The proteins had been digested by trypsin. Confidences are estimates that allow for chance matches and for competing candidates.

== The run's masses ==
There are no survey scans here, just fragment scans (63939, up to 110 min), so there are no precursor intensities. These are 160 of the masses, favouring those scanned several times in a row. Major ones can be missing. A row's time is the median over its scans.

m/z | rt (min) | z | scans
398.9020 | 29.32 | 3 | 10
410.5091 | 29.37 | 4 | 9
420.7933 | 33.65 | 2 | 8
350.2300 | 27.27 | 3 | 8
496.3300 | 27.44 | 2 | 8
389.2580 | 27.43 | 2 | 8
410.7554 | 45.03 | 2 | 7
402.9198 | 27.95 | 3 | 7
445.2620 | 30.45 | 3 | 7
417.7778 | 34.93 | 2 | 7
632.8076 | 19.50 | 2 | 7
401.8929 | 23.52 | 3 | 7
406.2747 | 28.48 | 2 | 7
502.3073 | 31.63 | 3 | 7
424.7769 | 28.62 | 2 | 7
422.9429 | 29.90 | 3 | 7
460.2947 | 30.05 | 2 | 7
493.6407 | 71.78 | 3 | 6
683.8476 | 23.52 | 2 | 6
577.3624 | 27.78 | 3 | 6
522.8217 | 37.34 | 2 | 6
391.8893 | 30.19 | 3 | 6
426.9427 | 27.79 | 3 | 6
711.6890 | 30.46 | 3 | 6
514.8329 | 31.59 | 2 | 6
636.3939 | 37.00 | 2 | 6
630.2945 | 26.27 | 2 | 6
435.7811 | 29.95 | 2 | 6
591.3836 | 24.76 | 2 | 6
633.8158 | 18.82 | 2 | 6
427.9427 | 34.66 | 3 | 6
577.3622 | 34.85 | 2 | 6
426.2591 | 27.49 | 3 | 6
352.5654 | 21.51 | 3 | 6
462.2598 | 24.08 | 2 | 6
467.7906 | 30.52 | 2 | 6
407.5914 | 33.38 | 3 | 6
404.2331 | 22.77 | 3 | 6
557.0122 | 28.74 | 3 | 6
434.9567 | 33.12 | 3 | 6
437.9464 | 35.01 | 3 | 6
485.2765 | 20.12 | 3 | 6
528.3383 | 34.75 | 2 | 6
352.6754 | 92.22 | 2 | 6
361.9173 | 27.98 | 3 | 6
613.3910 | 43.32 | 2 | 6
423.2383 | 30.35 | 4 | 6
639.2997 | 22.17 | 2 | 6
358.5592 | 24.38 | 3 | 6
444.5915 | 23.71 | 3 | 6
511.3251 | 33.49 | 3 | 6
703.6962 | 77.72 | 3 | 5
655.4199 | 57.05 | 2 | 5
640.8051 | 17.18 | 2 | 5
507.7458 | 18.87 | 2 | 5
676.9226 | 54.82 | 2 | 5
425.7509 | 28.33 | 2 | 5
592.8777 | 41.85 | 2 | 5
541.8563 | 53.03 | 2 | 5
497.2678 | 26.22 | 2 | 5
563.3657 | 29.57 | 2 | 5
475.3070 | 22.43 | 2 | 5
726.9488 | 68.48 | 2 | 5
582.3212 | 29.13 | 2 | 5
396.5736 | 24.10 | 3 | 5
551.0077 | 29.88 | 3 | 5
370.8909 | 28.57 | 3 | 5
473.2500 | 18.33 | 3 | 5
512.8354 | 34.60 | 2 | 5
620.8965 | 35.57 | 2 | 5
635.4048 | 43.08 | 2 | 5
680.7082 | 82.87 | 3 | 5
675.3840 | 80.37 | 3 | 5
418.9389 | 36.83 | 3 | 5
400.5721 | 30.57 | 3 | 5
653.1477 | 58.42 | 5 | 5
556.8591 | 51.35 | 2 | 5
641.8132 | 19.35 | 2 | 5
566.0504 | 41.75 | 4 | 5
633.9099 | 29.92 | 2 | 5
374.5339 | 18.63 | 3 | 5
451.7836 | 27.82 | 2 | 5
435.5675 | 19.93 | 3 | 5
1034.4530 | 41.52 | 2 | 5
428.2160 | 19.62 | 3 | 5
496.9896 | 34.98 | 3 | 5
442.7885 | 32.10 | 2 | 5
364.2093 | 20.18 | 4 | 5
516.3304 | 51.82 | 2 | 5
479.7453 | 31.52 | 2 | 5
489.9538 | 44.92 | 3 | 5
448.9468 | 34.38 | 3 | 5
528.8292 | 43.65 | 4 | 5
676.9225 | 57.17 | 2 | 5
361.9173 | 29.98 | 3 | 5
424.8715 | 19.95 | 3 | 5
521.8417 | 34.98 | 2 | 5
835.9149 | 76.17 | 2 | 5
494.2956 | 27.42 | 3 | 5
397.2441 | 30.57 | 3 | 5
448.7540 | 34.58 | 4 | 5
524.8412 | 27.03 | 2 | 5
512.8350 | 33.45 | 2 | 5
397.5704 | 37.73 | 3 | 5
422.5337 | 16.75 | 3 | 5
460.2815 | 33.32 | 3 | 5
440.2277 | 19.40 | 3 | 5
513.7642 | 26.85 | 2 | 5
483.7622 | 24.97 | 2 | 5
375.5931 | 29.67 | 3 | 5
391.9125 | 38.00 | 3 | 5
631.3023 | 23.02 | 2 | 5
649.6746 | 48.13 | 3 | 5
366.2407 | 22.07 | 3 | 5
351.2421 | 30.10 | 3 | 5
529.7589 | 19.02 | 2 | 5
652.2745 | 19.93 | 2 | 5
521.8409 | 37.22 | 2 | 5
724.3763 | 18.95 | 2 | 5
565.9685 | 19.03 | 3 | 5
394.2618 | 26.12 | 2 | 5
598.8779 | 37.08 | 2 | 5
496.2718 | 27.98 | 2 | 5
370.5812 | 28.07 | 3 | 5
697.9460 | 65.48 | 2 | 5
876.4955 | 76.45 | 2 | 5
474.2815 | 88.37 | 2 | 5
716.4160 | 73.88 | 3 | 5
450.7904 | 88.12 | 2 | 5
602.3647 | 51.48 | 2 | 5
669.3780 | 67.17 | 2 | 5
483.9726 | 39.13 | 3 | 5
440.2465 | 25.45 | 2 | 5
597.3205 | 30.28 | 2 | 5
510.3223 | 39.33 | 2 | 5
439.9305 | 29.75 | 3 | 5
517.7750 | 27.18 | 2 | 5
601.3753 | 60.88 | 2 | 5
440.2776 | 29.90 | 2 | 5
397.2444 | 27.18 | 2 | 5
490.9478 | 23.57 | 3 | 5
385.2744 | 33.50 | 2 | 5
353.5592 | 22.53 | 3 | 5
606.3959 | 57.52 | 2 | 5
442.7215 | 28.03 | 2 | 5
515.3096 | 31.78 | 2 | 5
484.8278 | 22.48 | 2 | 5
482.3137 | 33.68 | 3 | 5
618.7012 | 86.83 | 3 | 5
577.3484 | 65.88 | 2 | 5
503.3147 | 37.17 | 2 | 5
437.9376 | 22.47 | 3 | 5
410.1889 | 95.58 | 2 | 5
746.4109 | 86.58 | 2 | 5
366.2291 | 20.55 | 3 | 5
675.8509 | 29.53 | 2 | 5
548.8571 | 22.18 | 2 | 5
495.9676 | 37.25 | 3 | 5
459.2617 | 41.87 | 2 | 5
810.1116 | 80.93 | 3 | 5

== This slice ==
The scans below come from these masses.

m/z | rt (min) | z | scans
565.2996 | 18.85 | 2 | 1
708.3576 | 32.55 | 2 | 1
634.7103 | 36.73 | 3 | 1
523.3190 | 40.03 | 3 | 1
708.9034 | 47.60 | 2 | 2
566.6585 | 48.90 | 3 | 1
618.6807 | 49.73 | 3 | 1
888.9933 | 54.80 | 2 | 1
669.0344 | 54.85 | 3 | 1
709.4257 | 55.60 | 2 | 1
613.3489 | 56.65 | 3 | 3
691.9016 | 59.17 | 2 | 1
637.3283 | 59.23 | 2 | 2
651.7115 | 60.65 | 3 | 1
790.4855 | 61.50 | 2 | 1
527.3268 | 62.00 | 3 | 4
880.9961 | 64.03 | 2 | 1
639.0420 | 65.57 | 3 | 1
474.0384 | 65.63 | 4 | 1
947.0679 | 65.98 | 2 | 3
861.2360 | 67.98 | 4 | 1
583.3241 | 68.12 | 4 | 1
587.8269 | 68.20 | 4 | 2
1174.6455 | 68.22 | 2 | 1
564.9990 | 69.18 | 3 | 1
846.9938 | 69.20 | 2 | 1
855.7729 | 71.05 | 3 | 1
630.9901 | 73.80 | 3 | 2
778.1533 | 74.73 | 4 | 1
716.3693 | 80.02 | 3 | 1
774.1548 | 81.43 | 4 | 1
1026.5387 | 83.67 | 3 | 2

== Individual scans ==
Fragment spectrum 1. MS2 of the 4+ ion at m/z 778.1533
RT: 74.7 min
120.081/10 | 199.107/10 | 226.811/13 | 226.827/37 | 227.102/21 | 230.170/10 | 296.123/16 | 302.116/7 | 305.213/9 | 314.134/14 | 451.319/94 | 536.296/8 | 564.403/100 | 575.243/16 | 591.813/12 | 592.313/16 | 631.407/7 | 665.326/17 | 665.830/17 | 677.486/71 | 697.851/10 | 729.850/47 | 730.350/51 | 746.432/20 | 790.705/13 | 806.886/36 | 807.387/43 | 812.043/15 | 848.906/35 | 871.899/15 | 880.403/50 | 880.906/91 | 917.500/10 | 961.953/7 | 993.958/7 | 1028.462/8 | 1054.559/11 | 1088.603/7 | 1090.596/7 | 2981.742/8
First choice: (tmtpro)-NIVDGNHQM(ox)EPGM(ox)PESFNVLLK(tmtpro) [secure]
Ion assignments: 120.081 immonium F, 199.107 EP-28 internal, 227.102 EP internal, 296.123 PES-18 internal, 302.116 PGM(ox) internal, 305.213 intact tag, 314.134 PES internal, 451.319 y1, 564.403 y2, 575.243 PESFN internal, 591.813 b8^2, 592.313 b8^2 13C, 631.407 b3, 665.326 b9^2, 665.830 b9^2 13C, 677.486 y3, 729.850 b10^2, 730.350 b10^2 13C, 746.432 b4, 806.886 b12^2, 807.387 b12^2 13C, 871.899 b13-17^2, 880.403 b13^2, 880.906 b13^2 13C, 917.500 b6, 1028.462 b16-17^2, 1054.559 b7

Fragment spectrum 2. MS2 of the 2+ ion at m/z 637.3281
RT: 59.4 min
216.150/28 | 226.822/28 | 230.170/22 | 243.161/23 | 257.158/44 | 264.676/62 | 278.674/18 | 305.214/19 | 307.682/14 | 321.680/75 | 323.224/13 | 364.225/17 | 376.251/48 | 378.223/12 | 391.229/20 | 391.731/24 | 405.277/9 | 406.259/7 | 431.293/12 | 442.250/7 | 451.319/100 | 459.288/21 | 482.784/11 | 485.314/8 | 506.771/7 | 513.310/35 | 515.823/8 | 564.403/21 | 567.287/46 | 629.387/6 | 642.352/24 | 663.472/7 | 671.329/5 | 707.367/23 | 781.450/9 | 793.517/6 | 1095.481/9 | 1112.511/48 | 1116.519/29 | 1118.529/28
First choice: (tmtpro)-TWDFSSAR [probable]
Ion assignments: 305.214 intact tag, 406.259 b1, 567.287 y5, 707.367 b3

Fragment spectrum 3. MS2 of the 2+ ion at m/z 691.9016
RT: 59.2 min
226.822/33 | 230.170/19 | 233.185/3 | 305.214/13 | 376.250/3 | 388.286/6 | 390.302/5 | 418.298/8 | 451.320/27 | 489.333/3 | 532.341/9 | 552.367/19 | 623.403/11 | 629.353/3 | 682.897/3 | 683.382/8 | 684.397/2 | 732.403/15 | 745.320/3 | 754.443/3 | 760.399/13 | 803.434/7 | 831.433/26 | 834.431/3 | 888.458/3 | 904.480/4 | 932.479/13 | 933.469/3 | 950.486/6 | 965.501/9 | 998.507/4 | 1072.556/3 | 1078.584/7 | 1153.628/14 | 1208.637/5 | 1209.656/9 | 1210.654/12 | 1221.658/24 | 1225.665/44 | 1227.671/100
First choice: (tmtpro)-LD(-h2o)NMATK(tmtpro) [probable]
Ion assignments: 305.214 intact tag, 390.302 a1, 418.298 b1, 451.320 y1, 552.367 y2, 623.403 y3, 629.353 b3, 682.897 precursor-18^2, 683.382 precursor-17^2, 732.403 a4, 754.443 y4, 760.399 b4, 803.434 a5, 831.433 b5, 904.480 a6, 932.479 b6, 965.501 y6

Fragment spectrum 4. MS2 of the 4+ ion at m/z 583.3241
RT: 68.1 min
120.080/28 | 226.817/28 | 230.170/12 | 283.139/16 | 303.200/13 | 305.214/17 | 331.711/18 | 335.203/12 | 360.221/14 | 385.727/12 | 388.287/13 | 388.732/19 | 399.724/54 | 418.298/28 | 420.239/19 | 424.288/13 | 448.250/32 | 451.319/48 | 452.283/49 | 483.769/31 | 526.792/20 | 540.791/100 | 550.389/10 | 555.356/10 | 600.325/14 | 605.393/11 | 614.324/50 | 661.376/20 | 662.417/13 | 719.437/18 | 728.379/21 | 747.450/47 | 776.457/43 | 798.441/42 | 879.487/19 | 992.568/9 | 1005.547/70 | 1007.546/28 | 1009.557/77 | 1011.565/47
First choice: (tmtpro)-LHGGEPANFLDVGGGAT(-h2o)K(tmtpro) [probable]
Ion assignments: 120.080 immonium F, 283.139 PAN internal, 303.200 y3^2, 305.214 intact tag, 331.711 y4^2, 335.203 b4^2, 360.221 y5^2, 388.732 y6^2, 399.724 b5^2, 418.298 b1, 448.250 b6^2, 451.319 y1, 483.769 b7^2, 540.791 b8^2, 555.356 b2, 605.393 y3, 614.324 b9^2, 662.417 y4, 719.437 y5, 728.379 b11^2, 776.457 y6, 798.441 b5

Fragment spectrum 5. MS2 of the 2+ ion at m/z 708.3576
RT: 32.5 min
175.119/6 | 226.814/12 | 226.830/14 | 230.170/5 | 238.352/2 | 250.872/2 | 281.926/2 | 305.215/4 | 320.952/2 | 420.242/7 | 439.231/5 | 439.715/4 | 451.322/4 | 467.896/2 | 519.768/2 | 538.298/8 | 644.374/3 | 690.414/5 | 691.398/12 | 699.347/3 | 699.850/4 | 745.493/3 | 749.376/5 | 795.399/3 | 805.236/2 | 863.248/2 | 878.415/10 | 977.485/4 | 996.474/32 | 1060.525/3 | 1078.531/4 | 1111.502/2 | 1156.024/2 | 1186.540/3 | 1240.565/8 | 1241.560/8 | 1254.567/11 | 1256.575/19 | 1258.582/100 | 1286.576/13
First choice: (tmtpro)-DSNQEVTYR [secure]
Ion assignments: 175.119 y1, 305.215 intact tag, 420.242 b1, 439.231 y3, 538.298 y4, 699.347 precursor-18^2, 699.850 precursor-17^2, 749.376 b4, 795.399 y6, 878.415 b5, 977.485 b6, 996.474 y8, 1060.525 b7-18, 1078.531 b7

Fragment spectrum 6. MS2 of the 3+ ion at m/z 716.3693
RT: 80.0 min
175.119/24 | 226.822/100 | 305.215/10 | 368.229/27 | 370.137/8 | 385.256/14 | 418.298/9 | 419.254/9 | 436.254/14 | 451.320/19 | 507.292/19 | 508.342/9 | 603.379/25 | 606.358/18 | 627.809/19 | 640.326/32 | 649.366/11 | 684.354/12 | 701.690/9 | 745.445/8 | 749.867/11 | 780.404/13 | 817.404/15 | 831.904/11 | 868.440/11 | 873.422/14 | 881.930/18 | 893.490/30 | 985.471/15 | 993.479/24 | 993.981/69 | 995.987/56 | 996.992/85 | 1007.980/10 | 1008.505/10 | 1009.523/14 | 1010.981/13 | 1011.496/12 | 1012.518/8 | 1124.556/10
First choice: (tmtpro)-MAVFDRDDIMYTPLR [secure]
Ion assignments: 175.119 y1, 305.215 intact tag, 368.229 y3-17, 385.256 y3, 436.254 b1, 507.292 b2, 606.358 b3, 627.809 b8^2, 640.326 y10^2, 649.366 y5, 684.354 b9^2, 749.867 b10^2, 780.404 y6, 881.930 b12^2, 893.490 y7

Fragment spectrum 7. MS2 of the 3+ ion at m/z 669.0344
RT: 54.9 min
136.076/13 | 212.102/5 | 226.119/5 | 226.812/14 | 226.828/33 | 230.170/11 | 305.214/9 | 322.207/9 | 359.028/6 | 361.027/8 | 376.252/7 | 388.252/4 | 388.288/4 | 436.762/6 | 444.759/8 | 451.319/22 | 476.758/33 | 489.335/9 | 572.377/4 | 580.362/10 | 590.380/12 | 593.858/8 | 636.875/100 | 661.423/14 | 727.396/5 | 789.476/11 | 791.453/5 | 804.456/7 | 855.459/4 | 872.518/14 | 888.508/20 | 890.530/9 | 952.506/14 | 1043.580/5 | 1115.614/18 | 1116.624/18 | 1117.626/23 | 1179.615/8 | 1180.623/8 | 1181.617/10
First choice: (tmtpro)-ALTAQTYPGAM(ox)EK(tmtpro) [secure]
Ion assignments: 136.076 immonium Y, 226.119 PGA internal, 305.214 intact tag, 376.252 b1, 444.759 y6-64^2, 451.319 y1, 476.758 y6^2, 489.335 b2, 572.377 b3-18, 580.362 y2, 590.380 b3, 661.423 b4, 727.396 y3, 789.476 b5, 791.453 y5-64, 855.459 y5, 872.518 b6-18, 888.508 y6-64, 890.530 b6, 952.506 y6

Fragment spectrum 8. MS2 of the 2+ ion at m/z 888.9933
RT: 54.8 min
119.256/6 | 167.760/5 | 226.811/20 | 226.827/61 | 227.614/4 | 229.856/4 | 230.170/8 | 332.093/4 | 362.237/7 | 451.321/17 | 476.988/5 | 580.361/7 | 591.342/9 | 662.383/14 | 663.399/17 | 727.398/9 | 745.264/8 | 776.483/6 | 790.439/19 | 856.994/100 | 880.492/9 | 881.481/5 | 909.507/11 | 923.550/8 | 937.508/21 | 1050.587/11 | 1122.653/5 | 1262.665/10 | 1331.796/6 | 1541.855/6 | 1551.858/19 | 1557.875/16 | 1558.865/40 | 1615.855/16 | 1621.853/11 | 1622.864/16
First choice: (tmtpro)-GTQAQFIM(ox)EK(tmtpro) [secure]
Ion assignments: 362.237 b1, 451.321 y1, 580.361 y2, 591.342 b3, 662.383 b4, 663.399 y3-64, 727.398 y3, 776.483 y4-64, 790.439 b5, 856.994 precursor-64^2, 880.492 precursor-17^2, 909.507 a6, 923.550 y5-64, 937.508 b6, 1050.587 b7, 1122.653 y7-64, 1262.665 b9-64

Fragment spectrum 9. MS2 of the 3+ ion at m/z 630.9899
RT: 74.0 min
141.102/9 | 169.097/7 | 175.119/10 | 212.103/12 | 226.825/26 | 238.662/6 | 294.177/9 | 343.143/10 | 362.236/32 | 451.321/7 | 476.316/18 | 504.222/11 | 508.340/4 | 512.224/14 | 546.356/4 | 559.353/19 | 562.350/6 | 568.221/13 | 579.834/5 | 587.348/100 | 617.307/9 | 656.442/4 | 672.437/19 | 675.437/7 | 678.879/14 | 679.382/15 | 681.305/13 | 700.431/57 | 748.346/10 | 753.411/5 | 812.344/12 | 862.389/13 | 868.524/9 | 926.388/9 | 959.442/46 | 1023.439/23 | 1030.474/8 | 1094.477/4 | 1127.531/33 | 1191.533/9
First choice: (tmtpro)-GPQLPAPNMLMM(ox)DR [favoured]; alternatively (tmtpro)-GPQLPAPNMLM(ox)MDR [outside chance]
The doubt is over which residue is modified.
Ion assignments (best match): 141.102 PA-28 internal, 169.097 PA internal, 175.119 y1, 212.103 PN internal, 343.143 PNM internal, 362.236 b1, 504.222 y4-64, 512.224 y8^2, 559.353 a3, 568.221 y4, 587.348 b3, 617.307 y5-64, 672.437 a4, 681.305 y5, 700.431 b4, 748.346 y6-64, 812.344 y6, 862.389 y7-64, 868.524 b6, 926.388 y7, 959.442 y8-64, 1023.439 y8, 1030.474 y9-64, 1094.477 y9, 1127.531 y10-64, 1191.533 y10

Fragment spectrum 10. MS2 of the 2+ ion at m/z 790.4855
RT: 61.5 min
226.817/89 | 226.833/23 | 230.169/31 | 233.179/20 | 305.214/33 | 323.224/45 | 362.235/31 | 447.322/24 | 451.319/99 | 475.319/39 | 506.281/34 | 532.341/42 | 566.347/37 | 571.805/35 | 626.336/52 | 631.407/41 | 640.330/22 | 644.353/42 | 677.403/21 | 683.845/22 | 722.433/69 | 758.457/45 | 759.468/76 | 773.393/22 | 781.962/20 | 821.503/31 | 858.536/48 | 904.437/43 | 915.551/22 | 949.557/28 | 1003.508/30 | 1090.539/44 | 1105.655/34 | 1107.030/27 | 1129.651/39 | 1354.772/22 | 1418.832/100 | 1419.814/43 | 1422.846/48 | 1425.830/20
First choice: (tmtpro)-GIGVQVGVDK(tmtpro) [uncertain]; alternatively (tmtpro)-GLGVQVGVDK(tmtpro) [uncertain]
The I/L forms fit the peaks equally well.
Ion assignments (best match): 305.214 intact tag, 362.235 b1, 447.322 a2, 451.319 y1, 475.319 b2, 532.341 b3, 566.347 y2, 631.407 b4, 722.433 y4, 759.468 b5, 821.503 y5, 858.536 b6, 915.551 b7, 949.557 y6, 1105.655 y8, 1129.651 b9

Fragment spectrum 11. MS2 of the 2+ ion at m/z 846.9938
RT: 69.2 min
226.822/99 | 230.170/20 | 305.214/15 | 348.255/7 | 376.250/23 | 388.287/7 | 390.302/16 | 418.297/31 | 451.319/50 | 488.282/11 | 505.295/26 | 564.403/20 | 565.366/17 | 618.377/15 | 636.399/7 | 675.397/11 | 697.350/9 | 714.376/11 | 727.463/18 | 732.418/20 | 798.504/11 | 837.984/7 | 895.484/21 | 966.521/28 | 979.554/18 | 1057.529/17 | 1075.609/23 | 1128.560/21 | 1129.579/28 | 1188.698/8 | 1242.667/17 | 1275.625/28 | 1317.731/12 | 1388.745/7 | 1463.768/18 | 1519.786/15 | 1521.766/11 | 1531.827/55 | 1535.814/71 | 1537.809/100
First choice: (tmtpro)-AELGGYAYIK(tmtpro) [secure]
Ion assignments: 305.214 intact tag, 348.255 a1, 376.250 b1, 451.319 y1, 505.295 b2, 564.403 y2, 618.377 b3, 675.397 b4, 727.463 y3, 732.418 b5, 798.504 y4, 837.984 precursor-18^2, 895.484 b6, 966.521 b7, 1075.609 y7, 1129.579 b8, 1188.698 y8, 1242.667 b9, 1317.731 y9

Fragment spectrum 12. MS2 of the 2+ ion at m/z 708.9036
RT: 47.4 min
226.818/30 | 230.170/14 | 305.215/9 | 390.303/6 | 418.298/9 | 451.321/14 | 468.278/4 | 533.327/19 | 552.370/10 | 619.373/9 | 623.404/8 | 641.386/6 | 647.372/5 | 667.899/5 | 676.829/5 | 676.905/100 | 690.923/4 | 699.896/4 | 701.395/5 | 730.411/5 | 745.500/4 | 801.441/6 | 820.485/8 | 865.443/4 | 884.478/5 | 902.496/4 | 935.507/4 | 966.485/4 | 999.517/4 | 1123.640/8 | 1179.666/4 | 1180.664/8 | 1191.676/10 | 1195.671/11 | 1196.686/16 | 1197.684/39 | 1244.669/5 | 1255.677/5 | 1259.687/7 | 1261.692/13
Compared with scan 3, this peptide measures about 34.00 Da heavier. The peaks in common include that scan's b1, y1, y2 and y3. Moved by the same mass: that scan's b5 to 865.443, b6 to 966.485, y6 to 999.517.
First choice: (tmtpro)-LDNM(ox)ATK(tmtpro) [secure]
Ion assignments: 305.215 intact tag, 390.303 a1, 418.298 b1, 451.321 y1, 533.327 b2, 552.370 y2, 619.373 a3, 623.404 y3, 647.372 b3, 676.905 precursor-64^2, 699.896 precursor-18^2, 730.411 b4-64, 801.441 b5-64, 820.485 y5-64, 865.443 b5, 884.478 y5, 902.496 b6-64, 935.507 y6-64, 966.485 b6, 999.517 y6

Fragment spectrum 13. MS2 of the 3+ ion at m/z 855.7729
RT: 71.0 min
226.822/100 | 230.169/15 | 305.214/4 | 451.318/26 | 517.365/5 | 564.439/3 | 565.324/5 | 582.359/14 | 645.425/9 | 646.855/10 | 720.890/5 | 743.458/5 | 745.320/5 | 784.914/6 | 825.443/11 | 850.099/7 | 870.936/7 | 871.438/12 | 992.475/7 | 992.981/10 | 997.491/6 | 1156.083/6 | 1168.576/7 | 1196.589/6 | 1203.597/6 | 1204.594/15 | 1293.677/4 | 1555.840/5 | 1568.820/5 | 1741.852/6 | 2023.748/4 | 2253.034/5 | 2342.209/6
First choice: (tmtpro)-TWRPNVAYFEGDNEMK(tmtpro) [probable]
Ion assignments: 305.214 intact tag, 451.318 y1, 565.324 b7^2, 582.359 y2, 646.855 b8^2, 784.914 b10^2, 825.443 y4, 850.099 precursor-17^3, 870.936 b12^2, 871.438 b12^2 13C, 992.475 b14^2, 992.981 b14^2 13C, 997.491 y6, 1568.820 b10

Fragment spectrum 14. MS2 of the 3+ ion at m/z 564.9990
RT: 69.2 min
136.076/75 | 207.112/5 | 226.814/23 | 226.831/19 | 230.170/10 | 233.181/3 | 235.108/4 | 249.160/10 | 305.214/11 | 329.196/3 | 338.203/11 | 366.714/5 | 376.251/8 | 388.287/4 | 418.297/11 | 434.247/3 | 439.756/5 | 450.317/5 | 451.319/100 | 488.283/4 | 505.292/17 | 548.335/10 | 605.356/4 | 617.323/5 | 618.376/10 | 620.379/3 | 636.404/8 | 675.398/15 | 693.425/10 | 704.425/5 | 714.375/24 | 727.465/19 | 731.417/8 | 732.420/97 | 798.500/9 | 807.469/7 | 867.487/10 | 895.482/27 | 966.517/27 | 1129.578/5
The same neutral mass as scan 11, in a different charge state and at about the same time. The peaks in common include scan 11's b4, b5, b6, b7, b8, y1, y3 and y4.
First choice: (tmtpro)-AELGGYAYIK(tmtpro) [secure]
Ion assignments: 136.076 immonium Y, 207.112 YA-28 internal, 235.108 YA internal, 305.214 intact tag, 376.251 b1, 451.319 y1, 505.292 b2, 618.376 b3, 675.398 b4, 704.425 a5, 727.465 y3, 732.420 b5, 798.500 y4, 867.487 a6, 895.482 b6, 966.517 b7, 1129.578 b8

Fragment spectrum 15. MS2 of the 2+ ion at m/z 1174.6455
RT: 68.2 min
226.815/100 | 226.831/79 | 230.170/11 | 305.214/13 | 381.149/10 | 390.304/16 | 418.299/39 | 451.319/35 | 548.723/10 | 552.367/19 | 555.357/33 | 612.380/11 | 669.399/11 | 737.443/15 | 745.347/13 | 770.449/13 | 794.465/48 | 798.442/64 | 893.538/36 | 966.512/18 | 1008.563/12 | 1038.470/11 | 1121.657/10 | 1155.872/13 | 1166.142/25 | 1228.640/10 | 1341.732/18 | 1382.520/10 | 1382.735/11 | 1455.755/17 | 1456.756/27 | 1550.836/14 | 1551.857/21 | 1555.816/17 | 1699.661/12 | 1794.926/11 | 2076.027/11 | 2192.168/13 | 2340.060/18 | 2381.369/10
Relative to scan 4, the neutral mass is about 18.01 Da heavier. Shared peaks include that scan's b1, b2, b5 and y1. Shifted by that mass: scan 4's y5 to 737.443, y6 to 794.465.
First choice: (tmtpro)-LHGGEPANFLDVGGGATK(tmtpro) [secure]
Ion assignments: 305.214 intact tag, 381.149 HGGE internal, 390.304 a1, 418.299 b1, 451.319 y1, 552.367 y2, 555.357 b2, 612.380 b3, 669.399 b4, 737.443 y5, 770.449 a5, 794.465 y6, 798.442 b5, 893.538 y7, 1008.563 y8, 1121.657 y9, 1166.142 precursor-17^2, 1455.755 b11, 1456.756 b11 13C, 1550.836 y13

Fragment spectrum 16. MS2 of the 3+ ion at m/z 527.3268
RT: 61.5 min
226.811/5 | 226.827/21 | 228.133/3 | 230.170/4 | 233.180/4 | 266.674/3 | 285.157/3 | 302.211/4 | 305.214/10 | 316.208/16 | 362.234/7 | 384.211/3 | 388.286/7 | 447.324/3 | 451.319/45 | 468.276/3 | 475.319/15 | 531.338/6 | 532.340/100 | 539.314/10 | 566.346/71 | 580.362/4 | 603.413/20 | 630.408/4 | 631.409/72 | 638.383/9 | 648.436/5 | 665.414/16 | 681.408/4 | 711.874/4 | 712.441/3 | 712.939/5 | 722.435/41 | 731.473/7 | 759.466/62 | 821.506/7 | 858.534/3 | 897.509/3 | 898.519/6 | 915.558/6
First choice: (tmtpro)-GIGVQVGVDK(tmtpro) [uncertain]; alternatively (tmtpro)-GLGVQVGVDK(tmtpro) [uncertain]
The I/L forms fit the peaks equally well.
Ion assignments (best match): 228.133 VQ internal, 285.157 GVQ internal, 305.214 intact tag, 362.234 b1, 447.324 a2, 451.319 y1, 475.319 b2, 532.340 b3, 566.346 y2, 603.413 a4, 631.409 b4, 665.414 y3, 722.435 y4, 731.473 a5, 759.466 b5, 821.506 y5, 858.534 b6, 915.558 b7

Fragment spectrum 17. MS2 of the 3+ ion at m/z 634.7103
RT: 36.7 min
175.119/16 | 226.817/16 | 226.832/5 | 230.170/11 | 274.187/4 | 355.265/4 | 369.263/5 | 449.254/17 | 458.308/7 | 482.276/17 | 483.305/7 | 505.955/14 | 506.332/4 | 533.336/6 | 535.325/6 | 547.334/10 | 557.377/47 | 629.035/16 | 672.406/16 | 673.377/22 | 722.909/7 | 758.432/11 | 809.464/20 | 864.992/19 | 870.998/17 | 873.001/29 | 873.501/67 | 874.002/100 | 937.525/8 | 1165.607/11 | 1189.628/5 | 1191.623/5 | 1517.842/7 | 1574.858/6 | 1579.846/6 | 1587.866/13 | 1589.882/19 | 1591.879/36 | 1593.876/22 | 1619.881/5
First choice: (tmtpro)-K(tmtpro)NNQHDVAIVR [secure]
Ion assignments: 175.119 y1, 274.187 y2, 369.263 b1^2, 458.308 y4, 483.305 b3^2, 547.334 b4^2, 557.377 y5, 629.035 precursor-17^3, 672.406 y6, 673.377 b6^2, 722.909 b7^2, 758.432 b8^2, 809.464 y7, 937.525 y8, 1165.607 y10

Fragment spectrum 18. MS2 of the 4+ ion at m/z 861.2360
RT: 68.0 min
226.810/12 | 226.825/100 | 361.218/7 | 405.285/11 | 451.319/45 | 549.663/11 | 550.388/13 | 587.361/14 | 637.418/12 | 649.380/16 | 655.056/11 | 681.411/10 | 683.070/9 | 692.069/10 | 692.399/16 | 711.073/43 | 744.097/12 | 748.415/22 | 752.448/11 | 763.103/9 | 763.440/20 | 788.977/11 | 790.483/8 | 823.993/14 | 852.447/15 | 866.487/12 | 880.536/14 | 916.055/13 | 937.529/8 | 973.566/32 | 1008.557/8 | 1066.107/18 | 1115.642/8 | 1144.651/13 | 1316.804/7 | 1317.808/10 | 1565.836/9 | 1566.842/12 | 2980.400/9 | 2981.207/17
First choice: (tmtpro)-NRK(tmtpro)PAADTLAIADQGVGFAANDSVK(tmtpro) [secure]
Ion assignments: 451.319 y1, 549.663 b10^3, 550.388 y2, 587.361 b11^3, 637.418 y3, 649.380 b13^3, 681.411 b7^2, 692.069 b14^3, 692.399 b14^3 13C, 711.073 b15^3, 744.097 b16^3, 752.448 y4, 763.103 b17^3, 763.440 b17^3 13C, 823.993 b10^2, 866.487 y5, 880.536 b11^2, 916.055 b12^2, 937.529 y6, 973.566 b13^2, 1008.557 y7, 1066.107 b15^2, 1115.642 b16^2

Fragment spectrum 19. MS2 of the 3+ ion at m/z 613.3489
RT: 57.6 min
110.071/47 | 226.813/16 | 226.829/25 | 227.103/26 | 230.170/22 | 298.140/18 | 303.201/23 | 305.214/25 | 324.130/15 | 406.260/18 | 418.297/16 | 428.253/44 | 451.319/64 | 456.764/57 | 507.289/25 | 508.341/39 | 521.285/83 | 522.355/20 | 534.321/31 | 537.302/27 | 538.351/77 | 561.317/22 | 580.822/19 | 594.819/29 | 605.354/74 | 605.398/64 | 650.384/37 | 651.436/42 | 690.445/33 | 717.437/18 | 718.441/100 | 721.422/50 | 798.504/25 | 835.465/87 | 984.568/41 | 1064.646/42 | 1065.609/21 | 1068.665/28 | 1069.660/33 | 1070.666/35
First choice: (tmtpro)-TMLANPEATPGK(tmtpro) [secure]
Ion assignments: 298.140 PEA internal, 303.201 y3^2, 305.214 intact tag, 406.260 b1, 451.319 y1, 508.341 y2, 537.302 b2, 605.398 y3, 650.384 b3, 721.422 b4, 835.465 b5
Probable co-eluting peptide: (tmtpro)-TQAIHGEFLSK(tmtpro), charge 3, m/z 613.69; its peaks: 534.321 b2, 538.351 y2, 605.354 b3, 651.436 y3, 718.441 b4, 798.504 y4, 984.568 y6

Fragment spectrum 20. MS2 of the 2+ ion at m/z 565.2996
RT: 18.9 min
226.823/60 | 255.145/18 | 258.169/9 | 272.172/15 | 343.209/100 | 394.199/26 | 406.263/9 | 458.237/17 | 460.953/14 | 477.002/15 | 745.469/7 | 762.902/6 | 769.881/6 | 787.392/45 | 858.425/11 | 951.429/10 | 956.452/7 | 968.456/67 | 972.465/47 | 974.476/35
First choice: (tmtpro)-THEDAPR [probable]
Ion assignments: 255.145 y2-17, 272.172 y2, 343.209 y3, 394.199 b4^2, 406.263 b1, 458.237 y4, 787.392 b4, 858.425 b5

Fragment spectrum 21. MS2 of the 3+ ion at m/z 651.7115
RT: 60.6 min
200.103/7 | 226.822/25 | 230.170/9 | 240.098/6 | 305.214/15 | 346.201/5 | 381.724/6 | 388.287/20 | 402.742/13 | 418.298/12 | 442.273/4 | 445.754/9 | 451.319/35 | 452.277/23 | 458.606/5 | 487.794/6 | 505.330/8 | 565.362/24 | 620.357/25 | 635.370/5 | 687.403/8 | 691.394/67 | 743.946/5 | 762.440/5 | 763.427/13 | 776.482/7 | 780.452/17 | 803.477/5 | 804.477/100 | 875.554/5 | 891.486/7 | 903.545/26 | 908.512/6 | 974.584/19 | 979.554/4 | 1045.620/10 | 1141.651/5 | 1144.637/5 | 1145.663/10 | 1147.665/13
First choice: (tmtpro)-LSN(deam)ALVAAQQSNK(tmtpro) [secure]
Ion assignments: 200.103 AQ internal, 305.214 intact tag, 381.724 y4-18^2, 418.298 b1, 445.754 y5-18^2, 451.319 y1, 505.330 b2, 565.362 y2, 620.357 b3, 635.370 y3-17, 691.394 b4, 762.440 y4-18, 763.427 y4-17, 776.482 a5, 780.452 y4, 804.477 b5, 875.554 a6, 891.486 y5-17, 903.545 b6, 908.512 y5, 974.584 b7, 979.554 y6, 1045.620 b8

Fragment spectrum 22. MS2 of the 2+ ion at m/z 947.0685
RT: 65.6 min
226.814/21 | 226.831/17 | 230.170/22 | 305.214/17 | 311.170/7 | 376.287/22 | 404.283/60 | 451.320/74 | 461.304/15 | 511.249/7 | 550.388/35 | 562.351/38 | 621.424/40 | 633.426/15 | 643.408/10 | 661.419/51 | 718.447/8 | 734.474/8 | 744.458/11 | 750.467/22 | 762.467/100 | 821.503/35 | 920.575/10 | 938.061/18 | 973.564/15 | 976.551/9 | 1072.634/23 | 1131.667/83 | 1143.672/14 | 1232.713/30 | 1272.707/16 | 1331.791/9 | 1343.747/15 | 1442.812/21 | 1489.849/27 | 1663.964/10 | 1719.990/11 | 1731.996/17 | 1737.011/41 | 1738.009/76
First choice: (tmtpro)-VGTVTPNVAEAVK(tmtpro) [secure]
Ion assignments: 305.214 intact tag, 311.170 PNV internal, 376.287 a1, 404.283 b1, 451.320 y1, 461.304 b2, 511.249 PNVAE internal, 550.388 y2, 562.351 b3, 621.424 y3, 633.426 a4, 643.408 b4-18, 661.419 b4, 734.474 a5, 744.458 b5-18, 750.467 y4, 762.467 b5, 821.503 y5, 920.575 y6, 938.061 precursor-18^2, 973.564 b7, 1072.634 b8, 1131.667 y8, 1143.672 b9, 1232.713 y9, 1272.707 b10, 1331.791 y10, 1343.747 b11, 1442.812 b12, 1489.849 y12

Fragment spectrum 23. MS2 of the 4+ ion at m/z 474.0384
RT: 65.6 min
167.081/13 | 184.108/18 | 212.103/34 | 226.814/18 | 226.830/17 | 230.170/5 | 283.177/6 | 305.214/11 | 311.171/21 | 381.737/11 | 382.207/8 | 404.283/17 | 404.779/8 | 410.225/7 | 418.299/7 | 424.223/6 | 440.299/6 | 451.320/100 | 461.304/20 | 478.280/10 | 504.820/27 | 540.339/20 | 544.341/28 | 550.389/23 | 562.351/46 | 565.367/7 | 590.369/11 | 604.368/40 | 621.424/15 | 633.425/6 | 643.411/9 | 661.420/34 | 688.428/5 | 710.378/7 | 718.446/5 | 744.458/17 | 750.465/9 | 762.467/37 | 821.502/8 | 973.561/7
The same neutral mass as scan 22, at another charge and at about the same time. Recurring here: scan 22's b4, b5, b7, y1, y2, y3, y4 and y5.
First choice: (tmtpro)-VGTVTPNVAEAVK(tmtpro) [secure]
Ion assignments: 184.108 PN-28 internal, 212.103 PN internal, 305.214 intact tag, 311.171 PNV internal, 382.207 PNVA internal, 404.283 b1, 451.320 y1, 461.304 b2, 544.341 b3-18, 550.389 y2, 562.351 b3, 621.424 y3, 633.425 a4, 643.411 b4-18, 661.420 b4, 744.458 b5-18, 750.465 y4, 762.467 b5, 821.502 y5, 973.561 b7

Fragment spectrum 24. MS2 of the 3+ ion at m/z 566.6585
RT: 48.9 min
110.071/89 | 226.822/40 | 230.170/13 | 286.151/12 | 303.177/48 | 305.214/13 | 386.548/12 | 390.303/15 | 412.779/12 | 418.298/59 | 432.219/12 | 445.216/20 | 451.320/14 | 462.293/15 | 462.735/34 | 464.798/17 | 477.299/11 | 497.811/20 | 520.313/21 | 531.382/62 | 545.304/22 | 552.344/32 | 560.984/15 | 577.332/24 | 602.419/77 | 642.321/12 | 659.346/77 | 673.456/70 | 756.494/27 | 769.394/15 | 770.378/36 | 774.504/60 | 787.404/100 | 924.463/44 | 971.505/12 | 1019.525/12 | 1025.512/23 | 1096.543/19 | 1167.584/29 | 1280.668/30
First choice: (tmtpro)-IIAATHQNLEQR [secure]
Ion assignments: 110.071 immonium H, 286.151 y2-17, 303.177 y2, 305.214 intact tag, 390.303 a1, 418.298 b1, 432.219 y3, 462.735 y7^2, 520.313 b7^2, 531.382 b2, 545.304 y4, 560.984 precursor-17^3, 577.332 b8^2, 602.419 b3, 642.321 y5-17, 659.346 y5, 673.456 b4, 756.494 b5-18, 769.394 y6-18, 770.378 y6-17, 774.504 b5, 787.404 y6, 924.463 y7, 1025.512 y8, 1096.543 y9, 1167.584 y10, 1280.668 y11

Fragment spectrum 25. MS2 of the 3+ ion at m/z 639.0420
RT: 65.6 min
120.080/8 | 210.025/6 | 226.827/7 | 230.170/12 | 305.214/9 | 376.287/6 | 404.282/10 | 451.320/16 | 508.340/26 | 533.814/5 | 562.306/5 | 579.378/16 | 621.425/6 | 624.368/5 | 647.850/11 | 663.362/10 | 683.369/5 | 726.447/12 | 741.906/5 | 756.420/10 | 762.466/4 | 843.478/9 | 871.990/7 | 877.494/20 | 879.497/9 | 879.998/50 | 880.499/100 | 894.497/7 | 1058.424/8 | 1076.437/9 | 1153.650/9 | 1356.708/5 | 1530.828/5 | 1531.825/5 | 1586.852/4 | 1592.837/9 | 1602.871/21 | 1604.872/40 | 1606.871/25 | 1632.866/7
First choice: (tmtpro)-VGTVTPNVAEAVK(tmtpro), carrying a sodium ion in place of a proton (+21.982 Da) at an undetermined site [uncertain]
Ion assignments: 305.214 intact tag, 376.287 a1, 404.282 b1, 451.320 y1, 621.425 y3, 756.420 y12^2, 762.466 b5, 843.478 y5, 1153.650 y8

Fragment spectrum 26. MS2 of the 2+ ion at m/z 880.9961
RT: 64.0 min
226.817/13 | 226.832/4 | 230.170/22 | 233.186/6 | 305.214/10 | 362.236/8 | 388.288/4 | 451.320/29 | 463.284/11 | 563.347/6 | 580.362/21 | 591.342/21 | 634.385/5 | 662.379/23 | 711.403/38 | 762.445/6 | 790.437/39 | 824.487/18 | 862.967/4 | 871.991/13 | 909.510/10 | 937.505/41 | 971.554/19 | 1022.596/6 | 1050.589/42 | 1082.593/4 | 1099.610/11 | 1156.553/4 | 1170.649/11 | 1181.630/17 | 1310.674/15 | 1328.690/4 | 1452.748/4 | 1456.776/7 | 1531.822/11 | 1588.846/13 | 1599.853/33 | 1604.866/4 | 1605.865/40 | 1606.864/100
Compared with scan 8, this peptide measures about 15.99 Da lighter. Shared peaks include scan 8's b1, b3, b4, b5, b6, b7, y1 and y2. Moved by the same mass: scan 8's y3 to 711.403.
First choice: (tmtpro)-GTQAQFIMEK(tmtpro) [secure]
Ion assignments: 305.214 intact tag, 362.236 b1, 451.320 y1, 463.284 b2, 563.347 a3, 580.362 y2, 591.342 b3, 634.385 a4, 662.379 b4, 711.403 y3, 762.445 a5, 790.437 b5, 824.487 y4, 871.991 precursor-18^2, 909.510 a6, 937.505 b6, 971.554 y5, 1022.596 a7, 1050.589 b7, 1082.593 y6-17, 1099.610 y6, 1170.649 y7, 1181.630 b8, 1310.674 b9

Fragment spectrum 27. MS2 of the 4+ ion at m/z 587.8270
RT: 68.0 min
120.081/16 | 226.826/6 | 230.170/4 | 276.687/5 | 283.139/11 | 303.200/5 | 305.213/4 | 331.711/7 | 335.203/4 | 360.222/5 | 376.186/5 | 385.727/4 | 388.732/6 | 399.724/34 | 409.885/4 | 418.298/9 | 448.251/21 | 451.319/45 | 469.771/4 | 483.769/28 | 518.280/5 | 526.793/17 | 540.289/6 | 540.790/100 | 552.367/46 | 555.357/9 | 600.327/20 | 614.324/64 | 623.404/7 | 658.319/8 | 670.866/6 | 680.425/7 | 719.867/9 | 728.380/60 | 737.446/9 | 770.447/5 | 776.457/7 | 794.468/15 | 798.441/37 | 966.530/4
Same neutral mass as scan 15, in a different charge state and at about the same time. The peaks in common include that scan's b1, b2, b5, y1, y2, y5 and y6.
First choice: (tmtpro)-LHGGEPANFLDVGGGATK(tmtpro) [secure]
Ion assignments: 120.081 immonium F, 276.687 y2^2, 283.139 PAN internal, 303.200 y3-18^2, 305.213 intact tag, 331.711 y4-18^2, 335.203 b4^2, 360.222 y5-18^2, 376.186 FLD internal, 388.732 y6-18^2, 399.724 b5^2, 418.298 b1, 448.251 b6^2, 451.319 y1, 483.769 b7^2, 540.790 b8^2, 552.367 y2, 555.357 b2, 614.324 b9^2, 623.404 y3, 658.319 PANFLD internal, 670.866 b10^2, 680.425 y4, 719.867 b11-17^2, 728.380 b11^2, 737.446 y5, 770.447 a5, 776.457 y6-18, 794.468 y6, 798.441 b5, 966.530 b7

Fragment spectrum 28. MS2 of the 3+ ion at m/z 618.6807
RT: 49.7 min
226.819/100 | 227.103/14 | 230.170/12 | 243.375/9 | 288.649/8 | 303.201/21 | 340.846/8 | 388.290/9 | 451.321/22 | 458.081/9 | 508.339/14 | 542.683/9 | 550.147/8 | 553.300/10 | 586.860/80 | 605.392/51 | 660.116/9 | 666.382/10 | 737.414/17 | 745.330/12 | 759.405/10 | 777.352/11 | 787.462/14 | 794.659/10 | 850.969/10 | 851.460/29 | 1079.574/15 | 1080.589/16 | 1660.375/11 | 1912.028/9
Against scan 19, the neutral mass is about 16.00 Da heavier. Recurring here: scan 19's y1, y2, y3 and y3^2. Shifted by that mass: scan 19's b2 to 553.300, b3 to 666.382, b4 to 737.414, b5 to 851.460.
First choice: (tmtpro)-TM(ox)LANPEATPGK(tmtpro) [secure]
Ion assignments: 303.201 y3^2, 451.321 y1, 508.339 y2, 553.300 b2, 605.392 y3, 666.382 b3, 737.414 b4, 787.462 b5-64, 851.460 b5

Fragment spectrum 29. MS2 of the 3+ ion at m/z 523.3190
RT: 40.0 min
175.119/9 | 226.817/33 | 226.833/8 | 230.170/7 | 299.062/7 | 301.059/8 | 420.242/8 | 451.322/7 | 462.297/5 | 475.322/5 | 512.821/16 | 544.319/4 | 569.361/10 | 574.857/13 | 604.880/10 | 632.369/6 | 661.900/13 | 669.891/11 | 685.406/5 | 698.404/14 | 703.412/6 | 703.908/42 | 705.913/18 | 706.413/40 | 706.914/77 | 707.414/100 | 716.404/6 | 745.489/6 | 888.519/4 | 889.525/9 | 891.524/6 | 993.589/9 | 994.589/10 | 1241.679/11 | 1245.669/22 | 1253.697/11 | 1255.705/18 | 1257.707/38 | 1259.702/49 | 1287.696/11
First choice: (tmtpro)-DK(tmtpro)ATLANAR [secure]
Ion assignments: 175.119 y1, 420.242 b1, 462.297 b3^2, 512.821 b4^2, 544.319 y5, 569.361 b5^2, 574.857 y8^2, 604.880 b6^2, 661.900 b7^2, 698.404 y7-18, 716.404 y7

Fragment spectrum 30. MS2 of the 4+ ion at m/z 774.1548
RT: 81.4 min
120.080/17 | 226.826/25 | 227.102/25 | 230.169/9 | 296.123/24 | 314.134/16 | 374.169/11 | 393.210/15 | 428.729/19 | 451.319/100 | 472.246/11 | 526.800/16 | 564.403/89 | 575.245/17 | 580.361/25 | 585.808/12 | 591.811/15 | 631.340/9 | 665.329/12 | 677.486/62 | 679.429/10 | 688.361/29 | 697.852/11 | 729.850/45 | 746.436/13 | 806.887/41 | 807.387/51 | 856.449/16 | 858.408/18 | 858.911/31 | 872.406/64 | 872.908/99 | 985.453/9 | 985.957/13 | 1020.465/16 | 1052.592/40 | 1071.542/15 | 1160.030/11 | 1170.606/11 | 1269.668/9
Against scan 1, this peptide measures about 15.99 Da lighter. The peaks in common include scan 1's b4, b8^2, b9^2, b10^2, b12^2, y1, y2 and y3. Shifted by that mass, divided by the ion's charge: scan 1's b13^2 to 872.406.
First choice: (tmtpro)-NIVDGNHQM(ox)EPGMPESFNVLLK(tmtpro) [probable]
Ion assignments: 120.080 immonium F, 227.102 EP internal, 296.123 PES-18 internal, 314.134 PES internal, 451.319 y1, 564.403 y2, 575.245 PESFN internal, 591.811 b8^2, 665.329 b9^2, 677.486 y3, 729.850 b10^2, 746.436 b4, 806.887 b12^2, 807.387 b12^2 13C, 872.406 b13^2, 872.908 b13^2 13C, 985.453 b15^2, 985.957 b15^2 13C, 1020.465 b16-17^2
Probable co-eluting peptide: (tmtpro)-YYGPASQVVPEFVEK(tmtpro), charge 3, m/z 774.43; its peaks: 580.361 y2, 631.340 b2, 679.429 y3, 688.361 b3, 856.449 b5, 1052.592 y6, 1071.542 b7, 1170.606 b8, 1269.668 b9

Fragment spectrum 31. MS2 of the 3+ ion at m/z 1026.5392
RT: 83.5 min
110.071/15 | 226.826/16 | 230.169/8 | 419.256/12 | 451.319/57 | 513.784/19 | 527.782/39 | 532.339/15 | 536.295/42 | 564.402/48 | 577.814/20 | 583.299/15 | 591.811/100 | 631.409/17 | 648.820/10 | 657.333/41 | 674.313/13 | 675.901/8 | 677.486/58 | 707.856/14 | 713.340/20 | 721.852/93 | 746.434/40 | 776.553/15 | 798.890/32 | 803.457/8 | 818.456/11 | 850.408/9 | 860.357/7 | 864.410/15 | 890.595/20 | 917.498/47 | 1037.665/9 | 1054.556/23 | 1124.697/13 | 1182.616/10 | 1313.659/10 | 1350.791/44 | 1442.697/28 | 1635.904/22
Compared with scan 30, the neutral mass is about 15.99 Da lighter. The peaks in common include scan 30's b4, b8^2, y1, y2 and y3. Moved by the same mass, divided by the ion's charge: scan 30's b9^2 to 657.333, b10^2 to 721.852, b12^2 to 798.890, b13^2 to 864.410.
First choice: (tmtpro)-NIVDGNHQMEPGMPESFNVLLK(tmtpro) [secure]
Ion assignments: 110.071 immonium H, 419.256 b1, 451.319 y1, 527.782 b7^2, 532.339 b2, 564.402 y2, 583.299 b8-17^2, 591.811 b8^2, 631.409 b3, 648.820 b9-17^2, 657.333 b9^2, 674.313 PESFNV internal, 675.901 y9^2, 677.486 y3, 713.340 b10-17^2, 721.852 b10^2, 746.434 b4, 776.553 y4, 798.890 b12^2, 803.457 b5, 818.456 y12^2, 864.410 b13^2, 890.595 y5, 917.498 b6, 1037.665 y6, 1054.556 b7, 1124.697 y7, 1182.616 b8, 1313.659 b9, 1350.791 y9, 1442.697 b10, 1635.904 y12

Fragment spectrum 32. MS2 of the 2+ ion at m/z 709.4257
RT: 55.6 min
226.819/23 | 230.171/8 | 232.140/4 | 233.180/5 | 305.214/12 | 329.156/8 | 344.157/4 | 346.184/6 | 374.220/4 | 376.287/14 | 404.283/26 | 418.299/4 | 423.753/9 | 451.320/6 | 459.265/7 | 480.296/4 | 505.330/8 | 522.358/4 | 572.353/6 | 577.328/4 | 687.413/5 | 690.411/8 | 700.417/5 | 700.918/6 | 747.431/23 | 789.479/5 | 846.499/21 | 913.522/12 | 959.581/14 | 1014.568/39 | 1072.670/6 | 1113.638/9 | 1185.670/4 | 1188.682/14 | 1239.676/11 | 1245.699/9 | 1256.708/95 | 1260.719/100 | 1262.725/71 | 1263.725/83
First choice: (tmtpro)-VTGGQVLLNGR [secure]
Ion assignments: 232.140 y2, 305.214 intact tag, 329.156 y3-17, 344.157 TGGQ internal, 346.184 y3, 376.287 a1, 404.283 b1, 459.265 y4, 505.330 b2, 572.353 y5, 700.417 precursor-18^2, 700.918 precursor-17^2, 747.431 b5, 846.499 b6, 913.522 y9, 959.581 b7, 1014.568 y10, 1072.670 b8

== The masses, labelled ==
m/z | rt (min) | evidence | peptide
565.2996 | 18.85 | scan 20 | (tmtpro)-THEDAPR
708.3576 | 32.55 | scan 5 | (tmtpro)-DSNQEVTYR
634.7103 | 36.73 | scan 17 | (tmtpro)-K(tmtpro)NNQHDVAIVR
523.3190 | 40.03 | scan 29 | (tmtpro)-DK(tmtpro)ATLANAR
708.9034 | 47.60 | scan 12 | (tmtpro)-LDNM(ox)ATK(tmtpro)
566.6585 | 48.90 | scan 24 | (tmtpro)-IIAATHQNLEQR
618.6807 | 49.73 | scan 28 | (tmtpro)-TM(ox)LANPEATPGK(tmtpro)
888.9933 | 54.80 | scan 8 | (tmtpro)-GTQAQFIM(ox)EK(tmtpro)
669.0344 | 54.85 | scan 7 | (tmtpro)-ALTAQTYPGAM(ox)EK(tmtpro)
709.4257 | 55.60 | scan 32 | (tmtpro)-VTGGQVLLNGR
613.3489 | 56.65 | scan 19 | (tmtpro)-TMLANPEATPGK(tmtpro)
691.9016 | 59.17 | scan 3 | (tmtpro)-LD(-h2o)NMATK(tmtpro)
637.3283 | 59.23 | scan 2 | (tmtpro)-TWDFSSAR
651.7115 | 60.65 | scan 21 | (tmtpro)-LSN(deam)ALVAAQQSNK(tmtpro)
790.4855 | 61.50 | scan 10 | (tmtpro)-GIGVQVGVDK(tmtpro) (I or L uncertain)
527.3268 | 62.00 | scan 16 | (tmtpro)-GIGVQVGVDK(tmtpro) (I or L uncertain)
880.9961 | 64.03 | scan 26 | (tmtpro)-GTQAQFIMEK(tmtpro)
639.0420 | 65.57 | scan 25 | (tmtpro)-VGTVTPNVAEAVK(tmtpro) plus a sodium ion in place of a proton (+21.982 Da), site not determined (only a guess)
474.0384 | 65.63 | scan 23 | (tmtpro)-VGTVTPNVAEAVK(tmtpro)
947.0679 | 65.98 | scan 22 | (tmtpro)-VGTVTPNVAEAVK(tmtpro)
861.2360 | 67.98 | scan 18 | (tmtpro)-NRK(tmtpro)PAADTLAIADQGVGFAANDSVK(tmtpro)
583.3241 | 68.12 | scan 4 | (tmtpro)-LHGGEPANFLDVGGGAT(-h2o)K(tmtpro)
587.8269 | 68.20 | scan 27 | (tmtpro)-LHGGEPANFLDVGGGATK(tmtpro)
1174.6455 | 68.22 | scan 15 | (tmtpro)-LHGGEPANFLDVGGGATK(tmtpro)
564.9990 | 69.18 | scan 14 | (tmtpro)-AELGGYAYIK(tmtpro)
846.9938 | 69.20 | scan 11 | (tmtpro)-AELGGYAYIK(tmtpro)
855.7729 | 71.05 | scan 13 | (tmtpro)-TWRPNVAYFEGDNEMK(tmtpro)
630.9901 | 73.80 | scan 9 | (tmtpro)-GPQLPAPNMLMM(ox)DR (site uncertain)
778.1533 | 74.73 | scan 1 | (tmtpro)-NIVDGNHQM(ox)EPGM(ox)PESFNVLLK(tmtpro)
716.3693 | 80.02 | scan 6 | (tmtpro)-MAVFDRDDIMYTPLR
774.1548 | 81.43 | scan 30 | (tmtpro)-NIVDGNHQM(ox)EPGMPESFNVLLK(tmtpro)
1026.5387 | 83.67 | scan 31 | (tmtpro)-NIVDGNHQMEPGMPESFNVLLK(tmtpro)